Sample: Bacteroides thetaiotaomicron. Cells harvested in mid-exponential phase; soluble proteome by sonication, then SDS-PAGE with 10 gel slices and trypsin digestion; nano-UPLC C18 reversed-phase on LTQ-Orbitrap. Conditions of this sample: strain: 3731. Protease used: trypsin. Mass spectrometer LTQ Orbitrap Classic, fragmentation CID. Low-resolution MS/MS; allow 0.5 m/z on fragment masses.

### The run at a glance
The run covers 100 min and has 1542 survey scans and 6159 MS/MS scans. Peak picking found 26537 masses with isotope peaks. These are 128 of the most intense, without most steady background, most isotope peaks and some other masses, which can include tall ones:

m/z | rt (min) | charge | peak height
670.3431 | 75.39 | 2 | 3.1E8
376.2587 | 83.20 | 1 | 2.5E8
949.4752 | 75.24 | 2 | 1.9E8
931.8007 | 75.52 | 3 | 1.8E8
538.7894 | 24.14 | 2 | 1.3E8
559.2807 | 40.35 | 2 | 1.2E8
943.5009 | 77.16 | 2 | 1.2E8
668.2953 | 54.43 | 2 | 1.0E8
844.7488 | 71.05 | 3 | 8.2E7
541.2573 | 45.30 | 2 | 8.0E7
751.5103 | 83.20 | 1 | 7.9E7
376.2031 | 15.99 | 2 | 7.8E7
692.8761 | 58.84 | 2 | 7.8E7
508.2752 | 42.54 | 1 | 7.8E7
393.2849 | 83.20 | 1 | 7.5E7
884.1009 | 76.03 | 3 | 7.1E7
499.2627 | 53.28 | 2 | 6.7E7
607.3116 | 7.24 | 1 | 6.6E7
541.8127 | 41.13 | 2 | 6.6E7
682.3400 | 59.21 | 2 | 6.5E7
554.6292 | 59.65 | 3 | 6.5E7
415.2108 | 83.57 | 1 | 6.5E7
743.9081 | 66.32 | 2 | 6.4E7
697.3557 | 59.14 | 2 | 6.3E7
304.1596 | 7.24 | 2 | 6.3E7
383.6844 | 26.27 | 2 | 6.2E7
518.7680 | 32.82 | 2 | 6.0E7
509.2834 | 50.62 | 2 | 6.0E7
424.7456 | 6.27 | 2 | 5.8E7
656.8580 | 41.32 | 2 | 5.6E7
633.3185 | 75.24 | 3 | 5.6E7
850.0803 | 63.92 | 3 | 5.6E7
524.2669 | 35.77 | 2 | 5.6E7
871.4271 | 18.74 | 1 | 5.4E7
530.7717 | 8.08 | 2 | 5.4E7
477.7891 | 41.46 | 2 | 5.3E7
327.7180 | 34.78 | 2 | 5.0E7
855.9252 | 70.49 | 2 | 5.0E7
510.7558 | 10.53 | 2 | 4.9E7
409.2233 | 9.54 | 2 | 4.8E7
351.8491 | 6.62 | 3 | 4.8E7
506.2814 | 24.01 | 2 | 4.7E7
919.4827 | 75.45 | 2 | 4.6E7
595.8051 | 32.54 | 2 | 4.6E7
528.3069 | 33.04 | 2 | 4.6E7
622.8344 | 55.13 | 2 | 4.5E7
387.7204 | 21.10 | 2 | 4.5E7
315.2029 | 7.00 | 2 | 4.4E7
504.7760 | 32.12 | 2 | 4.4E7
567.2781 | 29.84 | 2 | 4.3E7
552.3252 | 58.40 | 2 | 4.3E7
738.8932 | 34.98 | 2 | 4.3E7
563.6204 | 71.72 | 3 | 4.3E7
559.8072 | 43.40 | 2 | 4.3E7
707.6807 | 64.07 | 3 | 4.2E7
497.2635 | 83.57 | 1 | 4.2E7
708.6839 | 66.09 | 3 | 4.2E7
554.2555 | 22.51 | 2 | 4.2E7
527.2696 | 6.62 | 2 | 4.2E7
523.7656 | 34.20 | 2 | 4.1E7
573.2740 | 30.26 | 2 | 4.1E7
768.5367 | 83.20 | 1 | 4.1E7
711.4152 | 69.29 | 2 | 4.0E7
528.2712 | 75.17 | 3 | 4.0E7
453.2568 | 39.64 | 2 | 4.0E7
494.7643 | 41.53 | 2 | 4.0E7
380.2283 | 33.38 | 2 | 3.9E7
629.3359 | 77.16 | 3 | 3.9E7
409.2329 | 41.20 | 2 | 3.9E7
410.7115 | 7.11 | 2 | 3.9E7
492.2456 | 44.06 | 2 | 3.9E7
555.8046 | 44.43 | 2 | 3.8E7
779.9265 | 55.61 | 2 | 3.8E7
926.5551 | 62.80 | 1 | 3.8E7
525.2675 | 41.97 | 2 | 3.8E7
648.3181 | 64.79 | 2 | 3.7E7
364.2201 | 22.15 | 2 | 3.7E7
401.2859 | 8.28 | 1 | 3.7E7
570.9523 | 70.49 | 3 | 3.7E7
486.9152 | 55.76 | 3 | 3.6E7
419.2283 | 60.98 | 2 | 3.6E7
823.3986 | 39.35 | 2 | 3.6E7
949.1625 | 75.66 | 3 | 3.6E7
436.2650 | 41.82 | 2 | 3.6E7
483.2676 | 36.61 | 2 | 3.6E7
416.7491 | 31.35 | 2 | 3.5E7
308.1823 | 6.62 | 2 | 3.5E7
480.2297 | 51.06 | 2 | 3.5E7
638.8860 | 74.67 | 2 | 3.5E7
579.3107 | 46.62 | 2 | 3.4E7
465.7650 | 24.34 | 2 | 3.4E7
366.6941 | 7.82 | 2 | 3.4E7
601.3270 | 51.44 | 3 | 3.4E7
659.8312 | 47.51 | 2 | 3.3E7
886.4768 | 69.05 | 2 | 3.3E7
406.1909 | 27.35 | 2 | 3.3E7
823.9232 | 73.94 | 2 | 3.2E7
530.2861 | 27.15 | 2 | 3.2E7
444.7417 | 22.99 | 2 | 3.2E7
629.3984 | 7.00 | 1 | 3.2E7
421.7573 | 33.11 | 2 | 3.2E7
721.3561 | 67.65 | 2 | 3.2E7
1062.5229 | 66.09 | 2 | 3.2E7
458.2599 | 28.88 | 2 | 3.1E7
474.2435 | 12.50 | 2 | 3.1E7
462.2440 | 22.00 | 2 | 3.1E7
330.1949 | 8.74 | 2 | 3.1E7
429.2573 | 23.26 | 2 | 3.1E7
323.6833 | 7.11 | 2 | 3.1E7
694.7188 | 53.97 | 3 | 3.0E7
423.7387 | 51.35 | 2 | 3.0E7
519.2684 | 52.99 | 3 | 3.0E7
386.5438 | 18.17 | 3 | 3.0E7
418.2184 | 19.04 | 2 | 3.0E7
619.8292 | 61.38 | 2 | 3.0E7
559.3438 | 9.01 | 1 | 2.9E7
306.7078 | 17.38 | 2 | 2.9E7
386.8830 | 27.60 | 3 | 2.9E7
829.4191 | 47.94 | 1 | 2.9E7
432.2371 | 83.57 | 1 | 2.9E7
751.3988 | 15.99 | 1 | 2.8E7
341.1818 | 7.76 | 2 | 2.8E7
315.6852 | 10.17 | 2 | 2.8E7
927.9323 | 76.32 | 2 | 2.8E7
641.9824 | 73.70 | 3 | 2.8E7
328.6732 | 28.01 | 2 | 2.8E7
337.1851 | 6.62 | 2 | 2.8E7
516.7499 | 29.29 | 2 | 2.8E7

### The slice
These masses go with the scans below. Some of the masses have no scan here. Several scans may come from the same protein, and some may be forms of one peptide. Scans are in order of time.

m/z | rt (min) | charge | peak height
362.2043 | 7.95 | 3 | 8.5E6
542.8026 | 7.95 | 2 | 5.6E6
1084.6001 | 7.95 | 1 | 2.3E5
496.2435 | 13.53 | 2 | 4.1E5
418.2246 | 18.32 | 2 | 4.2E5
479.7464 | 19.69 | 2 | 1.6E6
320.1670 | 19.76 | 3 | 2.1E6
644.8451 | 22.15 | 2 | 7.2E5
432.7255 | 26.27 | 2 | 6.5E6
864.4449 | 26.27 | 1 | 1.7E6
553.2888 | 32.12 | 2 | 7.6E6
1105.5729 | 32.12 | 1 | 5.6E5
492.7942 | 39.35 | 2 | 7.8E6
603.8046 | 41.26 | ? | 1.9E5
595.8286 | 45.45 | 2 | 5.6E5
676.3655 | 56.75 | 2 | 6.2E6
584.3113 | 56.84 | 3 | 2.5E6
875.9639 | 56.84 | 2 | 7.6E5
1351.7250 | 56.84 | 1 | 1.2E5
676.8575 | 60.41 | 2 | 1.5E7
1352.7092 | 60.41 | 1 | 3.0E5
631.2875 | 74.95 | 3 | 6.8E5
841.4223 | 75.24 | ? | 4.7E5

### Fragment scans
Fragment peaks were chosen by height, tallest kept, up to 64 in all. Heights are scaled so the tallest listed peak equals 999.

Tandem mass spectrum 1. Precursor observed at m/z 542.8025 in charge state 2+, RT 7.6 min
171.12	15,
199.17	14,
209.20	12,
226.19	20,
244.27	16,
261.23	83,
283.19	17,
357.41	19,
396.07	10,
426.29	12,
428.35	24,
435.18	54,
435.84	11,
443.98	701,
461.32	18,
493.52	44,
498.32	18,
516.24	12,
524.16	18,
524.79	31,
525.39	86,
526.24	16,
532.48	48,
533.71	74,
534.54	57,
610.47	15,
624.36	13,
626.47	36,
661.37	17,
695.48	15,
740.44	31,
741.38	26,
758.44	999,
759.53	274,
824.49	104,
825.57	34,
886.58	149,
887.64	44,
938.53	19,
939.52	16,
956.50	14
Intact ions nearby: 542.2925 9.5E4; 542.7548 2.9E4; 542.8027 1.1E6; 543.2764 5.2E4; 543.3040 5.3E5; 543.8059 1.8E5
Interpreted peaks: 261.23 y2; 443.98 y8++; 461.32 y4; 493.52 y9++; 525.39 a5; 532.48 y5; 695.48 b7; 740.44 y7-H2O; 758.44 y7; 759.53 y7 isotope; 824.49 b8; 825.57 b8 isotope; 886.58 y8; 887.64 y8 isotope; 938.53 b9
Top hit: VVKPEAAENK (0.99)

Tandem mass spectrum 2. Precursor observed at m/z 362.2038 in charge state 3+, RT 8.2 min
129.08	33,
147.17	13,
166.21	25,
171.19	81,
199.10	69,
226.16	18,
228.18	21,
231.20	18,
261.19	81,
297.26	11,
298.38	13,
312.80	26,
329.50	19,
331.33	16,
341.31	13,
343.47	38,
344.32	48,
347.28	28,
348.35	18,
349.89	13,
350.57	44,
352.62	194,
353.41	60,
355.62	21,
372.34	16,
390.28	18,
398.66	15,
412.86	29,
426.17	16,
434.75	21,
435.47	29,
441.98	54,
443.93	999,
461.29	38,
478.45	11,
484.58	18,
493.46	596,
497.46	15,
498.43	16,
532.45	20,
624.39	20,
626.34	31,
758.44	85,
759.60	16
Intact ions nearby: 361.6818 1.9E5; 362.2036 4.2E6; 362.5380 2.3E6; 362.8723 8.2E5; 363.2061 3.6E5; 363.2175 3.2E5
Same neutral mass as scan 1, in a different charge state. The peaks in common include that scan's y2, y4, y5, y7, y8++ and y9++.
Interpreted peaks: 129.08 y1-H2O; 171.19 a2; 199.10 b2; 261.19 y2; 312.80 b6++; 412.86 b8++; 434.75 y8-H2O++; 443.93 y8++; 461.29 y4; 493.46 y9++; 532.45 y5; 624.39 b6; 758.44 y7; 759.60 y7 isotope
Top hit: VVKPEAAENK (0.99)

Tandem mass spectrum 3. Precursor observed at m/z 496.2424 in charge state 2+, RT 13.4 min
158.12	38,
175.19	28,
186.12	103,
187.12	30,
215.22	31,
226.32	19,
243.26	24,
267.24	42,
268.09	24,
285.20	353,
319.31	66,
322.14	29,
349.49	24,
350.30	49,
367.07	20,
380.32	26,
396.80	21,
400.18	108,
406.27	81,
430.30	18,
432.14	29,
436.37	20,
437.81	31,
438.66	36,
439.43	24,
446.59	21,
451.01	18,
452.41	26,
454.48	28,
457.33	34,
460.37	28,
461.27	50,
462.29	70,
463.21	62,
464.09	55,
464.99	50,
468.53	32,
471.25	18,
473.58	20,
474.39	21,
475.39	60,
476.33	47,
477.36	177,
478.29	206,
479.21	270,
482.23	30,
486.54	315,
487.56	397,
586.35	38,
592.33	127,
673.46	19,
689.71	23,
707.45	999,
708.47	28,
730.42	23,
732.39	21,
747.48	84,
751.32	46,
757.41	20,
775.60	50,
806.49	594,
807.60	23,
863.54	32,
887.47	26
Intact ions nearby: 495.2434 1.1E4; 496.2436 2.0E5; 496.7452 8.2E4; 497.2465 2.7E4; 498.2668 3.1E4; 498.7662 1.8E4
Interpreted peaks: 175.19 y1; 186.12 b2; 267.24 b3-H2O; 285.20 b3; 319.31 y3; 400.18 b4; 406.27 y4; 482.23 b5-NH3; 487.56 prec-H2O++; 586.35 b6; 592.33 y6; 673.46 b7; 707.45 y7; 708.47 y7 isotope; 730.42 b8; 806.49 y8; 807.60 y8 isotope
Top hit: NAVDVSSGSR (0.99)

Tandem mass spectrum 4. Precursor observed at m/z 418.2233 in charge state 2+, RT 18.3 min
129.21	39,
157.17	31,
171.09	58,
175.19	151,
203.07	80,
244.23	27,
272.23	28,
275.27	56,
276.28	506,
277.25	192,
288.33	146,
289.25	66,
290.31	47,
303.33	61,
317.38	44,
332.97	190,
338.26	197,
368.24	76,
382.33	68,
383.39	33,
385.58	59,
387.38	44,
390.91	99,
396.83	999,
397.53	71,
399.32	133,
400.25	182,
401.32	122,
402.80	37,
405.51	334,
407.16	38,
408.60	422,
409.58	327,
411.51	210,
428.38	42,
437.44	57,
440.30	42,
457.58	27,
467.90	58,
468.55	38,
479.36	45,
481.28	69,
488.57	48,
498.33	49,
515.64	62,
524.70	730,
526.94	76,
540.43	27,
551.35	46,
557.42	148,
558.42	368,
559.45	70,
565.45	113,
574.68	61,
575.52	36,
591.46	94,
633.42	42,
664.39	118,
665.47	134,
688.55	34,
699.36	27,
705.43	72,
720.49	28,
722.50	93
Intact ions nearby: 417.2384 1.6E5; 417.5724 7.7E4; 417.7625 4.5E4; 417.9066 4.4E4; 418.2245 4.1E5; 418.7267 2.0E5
Interpreted peaks: 157.17 y1-H2O; 175.19 y1; 276.28 y4++; 338.26 y2; 382.33 b4-NH3; 399.32 b4; 437.44 y3; 481.28 b5-NH3; 498.33 b5; 551.35 y4; 633.42 a6; 665.47 y5; 705.43 y6-NH3; 722.50 y6
Top hit: LGNNVYR (0.99)

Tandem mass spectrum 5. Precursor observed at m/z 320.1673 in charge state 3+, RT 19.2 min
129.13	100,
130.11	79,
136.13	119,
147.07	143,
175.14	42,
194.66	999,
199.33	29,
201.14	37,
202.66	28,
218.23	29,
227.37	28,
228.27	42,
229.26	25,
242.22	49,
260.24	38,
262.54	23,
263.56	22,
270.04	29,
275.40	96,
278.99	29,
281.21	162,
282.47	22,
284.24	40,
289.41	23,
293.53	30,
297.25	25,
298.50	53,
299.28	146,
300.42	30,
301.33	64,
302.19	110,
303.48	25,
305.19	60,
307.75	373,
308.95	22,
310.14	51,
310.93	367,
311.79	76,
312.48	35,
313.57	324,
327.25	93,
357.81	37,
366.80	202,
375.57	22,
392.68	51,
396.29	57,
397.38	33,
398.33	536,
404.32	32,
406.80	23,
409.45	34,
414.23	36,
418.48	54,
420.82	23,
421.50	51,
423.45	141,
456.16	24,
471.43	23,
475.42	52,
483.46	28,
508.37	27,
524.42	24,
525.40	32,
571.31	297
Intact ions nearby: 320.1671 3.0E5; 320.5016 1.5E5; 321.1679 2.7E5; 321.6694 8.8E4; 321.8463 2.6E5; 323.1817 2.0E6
Interpreted peaks: 129.13 y1-H2O; 136.13 Imm-Y; 147.07 y1; 194.66 y3++; 275.40 y2; 299.28 a2; 327.25 b2; 398.33 y6++; 571.31 b4
Top hit: YYEDIKK (0.98)

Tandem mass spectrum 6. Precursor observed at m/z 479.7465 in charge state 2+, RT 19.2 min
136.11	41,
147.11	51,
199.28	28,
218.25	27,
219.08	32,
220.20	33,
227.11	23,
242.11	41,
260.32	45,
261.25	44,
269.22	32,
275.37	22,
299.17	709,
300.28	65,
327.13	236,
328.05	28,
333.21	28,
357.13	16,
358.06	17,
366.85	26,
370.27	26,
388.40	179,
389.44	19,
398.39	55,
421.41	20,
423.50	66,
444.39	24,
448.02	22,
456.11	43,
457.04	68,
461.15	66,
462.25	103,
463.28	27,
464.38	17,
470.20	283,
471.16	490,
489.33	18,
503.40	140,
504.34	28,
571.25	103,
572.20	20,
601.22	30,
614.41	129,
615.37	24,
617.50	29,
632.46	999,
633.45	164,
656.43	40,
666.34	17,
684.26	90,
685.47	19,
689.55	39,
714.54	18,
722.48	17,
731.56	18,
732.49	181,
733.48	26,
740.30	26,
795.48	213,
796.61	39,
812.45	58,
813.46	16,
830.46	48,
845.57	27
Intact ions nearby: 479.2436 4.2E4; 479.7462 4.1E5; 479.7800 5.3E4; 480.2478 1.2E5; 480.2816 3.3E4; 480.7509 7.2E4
The same neutral mass as scan 5, in a different charge state and at about the same time. The peaks in common include that scan's b2, b4, y1 and y2.
Interpreted peaks: 147.11 y1; 275.37 y2; 299.17 a2; 327.13 b2; 388.40 y3; 389.44 y3 isotope; 471.16 prec-H2O++; 503.40 y4; 504.34 y4 isotope; 571.25 b4; 572.20 b4 isotope; 614.41 y5-H2O; 632.46 y5; 633.45 y5 isotope; 666.34 b5-H2O; 684.26 b5; 795.48 y6; 796.61 y6 isotope; 812.45 b6; 813.46 b6 isotope
Top hit: YYEDIKK (0.99)

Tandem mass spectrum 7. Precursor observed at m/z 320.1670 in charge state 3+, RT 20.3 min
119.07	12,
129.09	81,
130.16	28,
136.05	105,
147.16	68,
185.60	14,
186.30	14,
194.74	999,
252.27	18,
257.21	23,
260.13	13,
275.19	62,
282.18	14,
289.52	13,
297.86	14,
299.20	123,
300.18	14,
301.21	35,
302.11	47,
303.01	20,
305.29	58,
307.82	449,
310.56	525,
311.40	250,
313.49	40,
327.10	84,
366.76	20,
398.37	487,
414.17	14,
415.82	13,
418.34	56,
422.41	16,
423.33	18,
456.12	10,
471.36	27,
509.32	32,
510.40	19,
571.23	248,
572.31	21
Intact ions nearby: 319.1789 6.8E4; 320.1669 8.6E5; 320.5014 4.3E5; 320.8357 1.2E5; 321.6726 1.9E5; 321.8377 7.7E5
Same neutral mass as scan 6, at another charge. Shared peaks include scan 6's b2, b4, y1 and y2.
Interpreted peaks: 129.09 y1-H2O; 136.05 Imm-Y; 147.16 y1; 194.74 y3++; 257.21 y2-H2O; 275.19 y2; 299.20 a2; 307.82 y5-H2O++; 327.10 b2; 398.37 y6++; 571.23 b4; 572.31 b4 isotope
Top hit: YYEDIKK (0.99)

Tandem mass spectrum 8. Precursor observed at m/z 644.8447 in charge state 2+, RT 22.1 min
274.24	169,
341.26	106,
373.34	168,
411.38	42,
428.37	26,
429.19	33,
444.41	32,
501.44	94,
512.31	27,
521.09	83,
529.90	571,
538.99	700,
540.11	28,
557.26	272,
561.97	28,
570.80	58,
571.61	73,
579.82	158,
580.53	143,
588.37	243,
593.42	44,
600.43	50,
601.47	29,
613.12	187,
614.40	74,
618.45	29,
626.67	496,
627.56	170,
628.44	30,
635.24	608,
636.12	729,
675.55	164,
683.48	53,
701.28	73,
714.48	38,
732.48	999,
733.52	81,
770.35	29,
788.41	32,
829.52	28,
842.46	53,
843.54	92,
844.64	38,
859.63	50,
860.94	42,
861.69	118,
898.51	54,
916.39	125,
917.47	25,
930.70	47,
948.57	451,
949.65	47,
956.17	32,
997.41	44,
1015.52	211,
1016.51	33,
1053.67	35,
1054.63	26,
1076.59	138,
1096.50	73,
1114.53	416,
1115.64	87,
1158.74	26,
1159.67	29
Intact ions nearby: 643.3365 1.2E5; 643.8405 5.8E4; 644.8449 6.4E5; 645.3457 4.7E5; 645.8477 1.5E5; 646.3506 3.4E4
Interpreted peaks: 274.24 y2; 341.26 b3; 373.34 y3; 411.38 b4-NH3; 428.37 b4; 501.44 y4; 529.90 y10-H2O++; 538.99 y10++; 557.26 b5; 588.37 y5; 614.40 b6; 636.12 prec-H2O++; 675.55 y6; 683.48 b7-H2O; 701.28 b7; 714.48 y7-H2O; 732.48 y7; 733.52 y7 isotope; 770.35 b8-H2O; 788.41 b8; 843.54 y8-H2O; 844.64 y8-H2O isotope; 861.69 y8; 898.51 b9-H2O; 916.39 b9; 917.47 b9 isotope; 948.57 y9; 949.65 y9 isotope; 1015.52 b10; 1016.51 b10 isotope; 1076.59 y10; 1114.53 b11; 1115.64 b11 isotope
Top hit: LVQSEGSSQVVR (0.99)

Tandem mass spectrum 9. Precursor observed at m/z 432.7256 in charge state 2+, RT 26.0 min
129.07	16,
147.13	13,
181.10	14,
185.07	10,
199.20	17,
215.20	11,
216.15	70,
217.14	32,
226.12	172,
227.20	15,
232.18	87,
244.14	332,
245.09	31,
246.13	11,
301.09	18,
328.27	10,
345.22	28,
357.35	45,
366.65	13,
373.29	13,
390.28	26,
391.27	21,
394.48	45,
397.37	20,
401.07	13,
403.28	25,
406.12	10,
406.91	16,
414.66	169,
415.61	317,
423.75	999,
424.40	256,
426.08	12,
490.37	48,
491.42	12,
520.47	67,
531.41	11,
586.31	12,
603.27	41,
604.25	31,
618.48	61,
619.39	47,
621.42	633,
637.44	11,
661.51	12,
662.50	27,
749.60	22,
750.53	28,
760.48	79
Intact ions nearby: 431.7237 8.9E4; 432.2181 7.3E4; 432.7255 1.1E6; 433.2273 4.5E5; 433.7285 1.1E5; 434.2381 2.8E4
Interpreted peaks: 216.15 a2; 226.12 b2-H2O; 244.14 b2; 345.22 b3; 357.35 y3; 423.75 prec-H2O++; 490.37 b4-H2O; 491.42 b4-H2O isotope; 520.47 y4; 603.27 b5-H2O; 621.42 y5; 750.53 y6
Top hit: NETYLPK (0.99)

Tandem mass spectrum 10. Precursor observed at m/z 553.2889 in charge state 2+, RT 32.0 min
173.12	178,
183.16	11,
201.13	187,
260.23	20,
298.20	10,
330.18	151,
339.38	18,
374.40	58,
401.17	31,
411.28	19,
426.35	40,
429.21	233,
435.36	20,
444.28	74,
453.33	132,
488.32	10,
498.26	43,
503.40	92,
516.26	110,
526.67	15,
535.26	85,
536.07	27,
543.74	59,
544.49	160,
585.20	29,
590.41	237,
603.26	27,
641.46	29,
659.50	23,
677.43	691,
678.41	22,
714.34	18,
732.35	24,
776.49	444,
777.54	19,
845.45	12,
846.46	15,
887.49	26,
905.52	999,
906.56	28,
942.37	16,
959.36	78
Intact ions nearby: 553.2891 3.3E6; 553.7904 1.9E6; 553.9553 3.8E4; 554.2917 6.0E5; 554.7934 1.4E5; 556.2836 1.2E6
Interpreted peaks: 173.12 a2; 201.13 b2; 260.23 y2; 330.18 b3; 374.40 y3; 401.17 a4; 429.21 b4; 444.28 y8-H2O++; 453.33 y8++; 498.26 b5-H2O; 503.40 y4; 516.26 b5; 544.49 prec-H2O++; 585.20 b6-H2O; 590.41 y5; 603.26 b6; 659.50 y6-H2O; 677.43 y6; 678.41 y6 isotope; 732.35 b7; 776.49 y7; 777.54 y7 isotope; 846.46 b8; 887.49 y8-H2O; 905.52 y8; 906.56 y8 isotope; 959.36 b9
Top hit: SIEVSSENLK (0.99)

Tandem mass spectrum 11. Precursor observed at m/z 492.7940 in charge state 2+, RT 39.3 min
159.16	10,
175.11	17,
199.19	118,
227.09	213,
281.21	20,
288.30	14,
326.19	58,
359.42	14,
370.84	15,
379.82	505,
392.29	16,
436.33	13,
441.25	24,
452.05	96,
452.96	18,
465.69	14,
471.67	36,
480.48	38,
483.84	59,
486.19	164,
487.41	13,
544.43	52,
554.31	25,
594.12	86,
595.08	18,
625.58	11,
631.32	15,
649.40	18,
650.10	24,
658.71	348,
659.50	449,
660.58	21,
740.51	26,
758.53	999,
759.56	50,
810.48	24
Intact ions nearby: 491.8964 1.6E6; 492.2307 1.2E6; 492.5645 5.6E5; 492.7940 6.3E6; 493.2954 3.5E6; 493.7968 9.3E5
Interpreted peaks: 199.19 a2; 227.09 b2; 326.19 b3; 379.82 y7++; 441.25 b4; 483.84 prec-H2O++; 544.43 y5; 659.50 y6; 660.58 y6 isotope; 740.51 y7-H2O; 758.53 y7; 759.56 y7 isotope; 810.48 a8
Top hit: ILVDRPSGK (0.75)

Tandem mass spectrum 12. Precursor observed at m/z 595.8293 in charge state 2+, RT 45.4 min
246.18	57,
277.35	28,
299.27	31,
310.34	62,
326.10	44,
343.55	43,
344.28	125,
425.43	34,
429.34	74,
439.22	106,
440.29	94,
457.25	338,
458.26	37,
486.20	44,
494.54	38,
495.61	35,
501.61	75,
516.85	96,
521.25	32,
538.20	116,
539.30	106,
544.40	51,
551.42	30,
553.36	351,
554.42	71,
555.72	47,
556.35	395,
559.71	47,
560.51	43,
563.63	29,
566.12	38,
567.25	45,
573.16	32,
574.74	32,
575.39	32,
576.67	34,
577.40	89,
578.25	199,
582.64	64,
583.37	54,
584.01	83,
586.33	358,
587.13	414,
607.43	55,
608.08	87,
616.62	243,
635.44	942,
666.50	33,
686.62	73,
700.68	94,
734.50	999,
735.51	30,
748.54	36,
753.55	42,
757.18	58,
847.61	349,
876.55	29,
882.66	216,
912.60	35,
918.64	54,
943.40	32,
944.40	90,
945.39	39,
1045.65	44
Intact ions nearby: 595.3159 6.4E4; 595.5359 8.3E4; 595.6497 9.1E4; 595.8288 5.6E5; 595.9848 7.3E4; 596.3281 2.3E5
Interpreted peaks: 344.28 b4; 425.43 y3; 429.34 a5; 439.22 b5-H2O; 457.25 b5; 458.26 b5 isotope; 516.85 y9++; 521.25 y4-NH3; 556.35 b6; 587.13 prec-H2O++; 635.44 y5; 734.50 y6; 735.51 y6 isotope; 748.54 b8-H2O; 847.61 y7; 918.64 y8
Top hit: SANAIVPISYR (0.99)

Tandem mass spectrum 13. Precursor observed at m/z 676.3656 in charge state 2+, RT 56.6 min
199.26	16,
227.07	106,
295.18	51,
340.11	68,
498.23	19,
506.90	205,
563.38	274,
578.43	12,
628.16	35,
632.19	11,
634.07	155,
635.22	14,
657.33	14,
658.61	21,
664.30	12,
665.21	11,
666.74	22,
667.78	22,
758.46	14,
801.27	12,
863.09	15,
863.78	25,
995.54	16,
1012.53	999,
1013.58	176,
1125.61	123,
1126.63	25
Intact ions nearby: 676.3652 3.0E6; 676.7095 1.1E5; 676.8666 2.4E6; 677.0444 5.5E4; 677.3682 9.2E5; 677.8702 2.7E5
Interpreted peaks: 227.07 b2; 340.11 b3; 506.90 y9++; 563.38 y10++; 1012.53 y9; 1013.58 y9 isotope; 1125.61 y10; 1126.63 y10 isotope
Top hit: ILIPNGEFYASK (0.90)

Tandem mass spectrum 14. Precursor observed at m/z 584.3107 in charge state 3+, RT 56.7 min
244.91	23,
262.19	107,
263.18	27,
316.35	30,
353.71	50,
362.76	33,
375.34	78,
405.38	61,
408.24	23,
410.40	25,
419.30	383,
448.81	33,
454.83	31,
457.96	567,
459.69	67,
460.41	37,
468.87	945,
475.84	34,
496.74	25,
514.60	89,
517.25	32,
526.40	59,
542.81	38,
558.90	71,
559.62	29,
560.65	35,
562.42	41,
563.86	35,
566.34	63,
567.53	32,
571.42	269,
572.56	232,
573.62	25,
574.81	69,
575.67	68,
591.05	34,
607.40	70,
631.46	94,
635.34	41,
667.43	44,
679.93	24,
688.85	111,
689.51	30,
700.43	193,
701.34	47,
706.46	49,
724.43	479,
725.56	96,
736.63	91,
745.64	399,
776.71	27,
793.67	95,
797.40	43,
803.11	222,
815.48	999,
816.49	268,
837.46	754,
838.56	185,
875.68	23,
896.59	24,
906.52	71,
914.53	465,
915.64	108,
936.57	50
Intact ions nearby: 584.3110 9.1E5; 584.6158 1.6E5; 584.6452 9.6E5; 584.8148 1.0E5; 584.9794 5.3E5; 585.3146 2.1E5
Interpreted peaks: 262.19 y2; 375.34 y3; 419.30 b8++; 457.96 y8++; 468.87 b9++; 514.60 y9++; 526.40 b10++; 542.81 y10++; 566.34 b5; 571.42 y5; 667.43 b6; 688.85 b13++; 700.43 y6; 701.34 y6 isotope; 724.43 b7; 725.56 b7 isotope; 736.63 b14-H2O++; 745.64 b14++; 803.11 b15++; 815.48 y7; 816.49 y7 isotope; 837.46 b8; 838.56 b8 isotope; 914.53 y8; 915.64 y8 isotope; 936.57 b9
Top hit: HLIDSTGIVDEPVLDK (0.99)

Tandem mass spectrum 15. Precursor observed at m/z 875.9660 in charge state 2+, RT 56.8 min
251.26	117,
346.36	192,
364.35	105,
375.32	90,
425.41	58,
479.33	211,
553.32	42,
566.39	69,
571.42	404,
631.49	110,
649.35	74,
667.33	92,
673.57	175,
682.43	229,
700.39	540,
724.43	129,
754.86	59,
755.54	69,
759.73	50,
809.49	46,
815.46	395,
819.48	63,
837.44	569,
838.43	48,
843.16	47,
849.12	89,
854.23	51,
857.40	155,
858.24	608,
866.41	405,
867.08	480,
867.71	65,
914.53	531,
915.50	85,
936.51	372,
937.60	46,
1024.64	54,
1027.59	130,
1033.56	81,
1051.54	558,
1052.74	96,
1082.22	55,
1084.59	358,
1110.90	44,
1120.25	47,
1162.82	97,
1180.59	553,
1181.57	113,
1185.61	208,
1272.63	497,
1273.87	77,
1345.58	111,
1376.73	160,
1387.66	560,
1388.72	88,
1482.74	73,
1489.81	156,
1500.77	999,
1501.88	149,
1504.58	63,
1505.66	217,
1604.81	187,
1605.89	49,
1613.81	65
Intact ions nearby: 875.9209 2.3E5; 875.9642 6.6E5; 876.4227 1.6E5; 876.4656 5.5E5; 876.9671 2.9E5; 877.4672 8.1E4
Same neutral mass as scan 14, in a different charge state and at about the same time. The peaks in common include that scan's b7, b8, b9, y3, y5, y6, y7 and y8.
Interpreted peaks: 251.26 b2; 346.36 b3-H2O; 364.35 b3; 375.32 y3; 479.33 b4; 553.32 y5-H2O; 566.39 b5; 571.42 y5; 649.35 b6-H2O; 667.33 b6; 682.43 y6-H2O; 700.39 y6; 724.43 b7; 809.49 a8; 815.46 y7; 819.48 b8-H2O; 837.44 b8; 838.43 b8 isotope; 867.08 prec-H2O++; 914.53 y8; 915.50 y8 isotope; 936.51 b9; 937.60 b9 isotope; 1027.59 y9; 1033.56 b10-H2O; 1051.54 b10; 1084.59 y10; 1180.59 b11; 1181.57 b11 isotope; 1185.61 y11; 1272.63 y12; 1376.73 b13; 1387.66 y13; 1388.72 y13 isotope; 1482.74 y14-H2O; 1489.81 b14; 1500.77 y14; 1501.88 y14 isotope; 1604.81 b15; 1605.89 b15 isotope; 1613.81 y15
Top hit: HLIDSTGIVDEPVLDK (0.99)

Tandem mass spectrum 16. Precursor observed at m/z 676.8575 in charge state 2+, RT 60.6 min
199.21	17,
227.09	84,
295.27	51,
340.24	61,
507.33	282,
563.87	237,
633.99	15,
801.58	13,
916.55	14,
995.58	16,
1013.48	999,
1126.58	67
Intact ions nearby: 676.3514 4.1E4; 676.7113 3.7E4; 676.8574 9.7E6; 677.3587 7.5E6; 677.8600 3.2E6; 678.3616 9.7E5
Relative to scan 13, the neutral mass is about 0.98 Da heavier. The peaks in common include that scan's b2, b3, y9++ and y10++.
Interpreted peaks: 199.21 a2; 227.09 b2; 340.24 b3; 507.33 y9++; 563.87 y10++; 995.58 y9-H2O; 1013.48 y9; 1126.58 y10
Top hit: ILIPN[+0.9840]GEFYASK (0.90)

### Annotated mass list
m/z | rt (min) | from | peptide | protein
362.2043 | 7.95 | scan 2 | VVKPEAAENK | Sigma-54 modulation protein (Q8A462)
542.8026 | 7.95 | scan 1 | VVKPEAAENK | Sigma-54 modulation protein (Q8A462)
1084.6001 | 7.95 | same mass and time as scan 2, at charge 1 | VVKPEAAENK | Sigma-54 modulation protein (Q8A462)
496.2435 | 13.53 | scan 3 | NAVDVSSGSR | Lipocalin-like domain-containing protein (A0A139JSF7)
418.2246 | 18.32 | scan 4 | LGNNVYR | Lipocalin-like domain-containing protein (A0A139JSF7)
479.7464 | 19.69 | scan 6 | YYEDIKK | Sigma-54 modulation protein (Q8A462)
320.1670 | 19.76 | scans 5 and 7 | YYEDIKK | Sigma-54 modulation protein (Q8A462)
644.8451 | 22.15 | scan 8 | LVQSEGSSQVVR | Lipocalin-like domain-containing protein (A0A139JSF7)
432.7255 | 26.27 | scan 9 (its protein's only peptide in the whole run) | NETYLPK | DUF3575 domain-containing protein (A0A6I0S520) (rests on one peptide)
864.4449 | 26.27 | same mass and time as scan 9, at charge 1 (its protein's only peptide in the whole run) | NETYLPK | DUF3575 domain-containing protein (A0A6I0S520) (rests on one peptide)
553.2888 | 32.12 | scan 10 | SIEVSSENLK | Uncharacterized protein (A0A0P0FN95)
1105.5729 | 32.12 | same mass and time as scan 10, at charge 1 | SIEVSSENLK | Uncharacterized protein (A0A0P0FN95)
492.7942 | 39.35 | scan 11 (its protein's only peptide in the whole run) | ILVDRPSGK (uncertain) | DUF6298 domain-containing protein (C6IFW6), if the peptide is right (rests on one peptide)
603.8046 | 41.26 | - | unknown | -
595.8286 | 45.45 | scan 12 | SANAIVPISYR | Lipocalin-like domain-containing protein (A0A139JSF7)
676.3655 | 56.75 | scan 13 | ILIPNGEFYASK | Sigma-54 modulation protein (Q8A462)
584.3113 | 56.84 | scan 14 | HLIDSTGIVDEPVLDK | Uncharacterized protein (A0A0P0FN95)
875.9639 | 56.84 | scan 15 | HLIDSTGIVDEPVLDK | Uncharacterized protein (A0A0P0FN95)
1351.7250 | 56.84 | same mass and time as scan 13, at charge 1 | ILIPNGEFYASK | Sigma-54 modulation protein (Q8A462)
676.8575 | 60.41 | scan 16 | ILIPN[+0.9840]GEFYASK | Sigma-54 modulation protein (Q8A462)
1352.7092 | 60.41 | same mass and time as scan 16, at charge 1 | ILIPN[+0.9840]GEFYASK | Sigma-54 modulation protein (Q8A462)
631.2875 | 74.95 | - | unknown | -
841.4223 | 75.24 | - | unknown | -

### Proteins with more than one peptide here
- Scans 1, 2, 5, 6, 7, 13 and 16: 3 peptides of Sigma-54 modulation protein (BT_2741, Q8A462). These scans cover residues 30-36, 43-52 and 58-69 of its 99 residues.
- Scans 3, 4, 8 and 12: 4 peptides of Lipocalin-like domain-containing protein (DW011_15975, A0A139JSF7). These scans cover residues 33-44, 63-72, 108-118 and 130-136 of its 147 residues.
- Scans 10, 14 and 15: 2 peptides of Uncharacterized protein (BatF92_15120, A0A0P0FN95). These scans cover residues 13-22 and 32-47 of its 105 residues.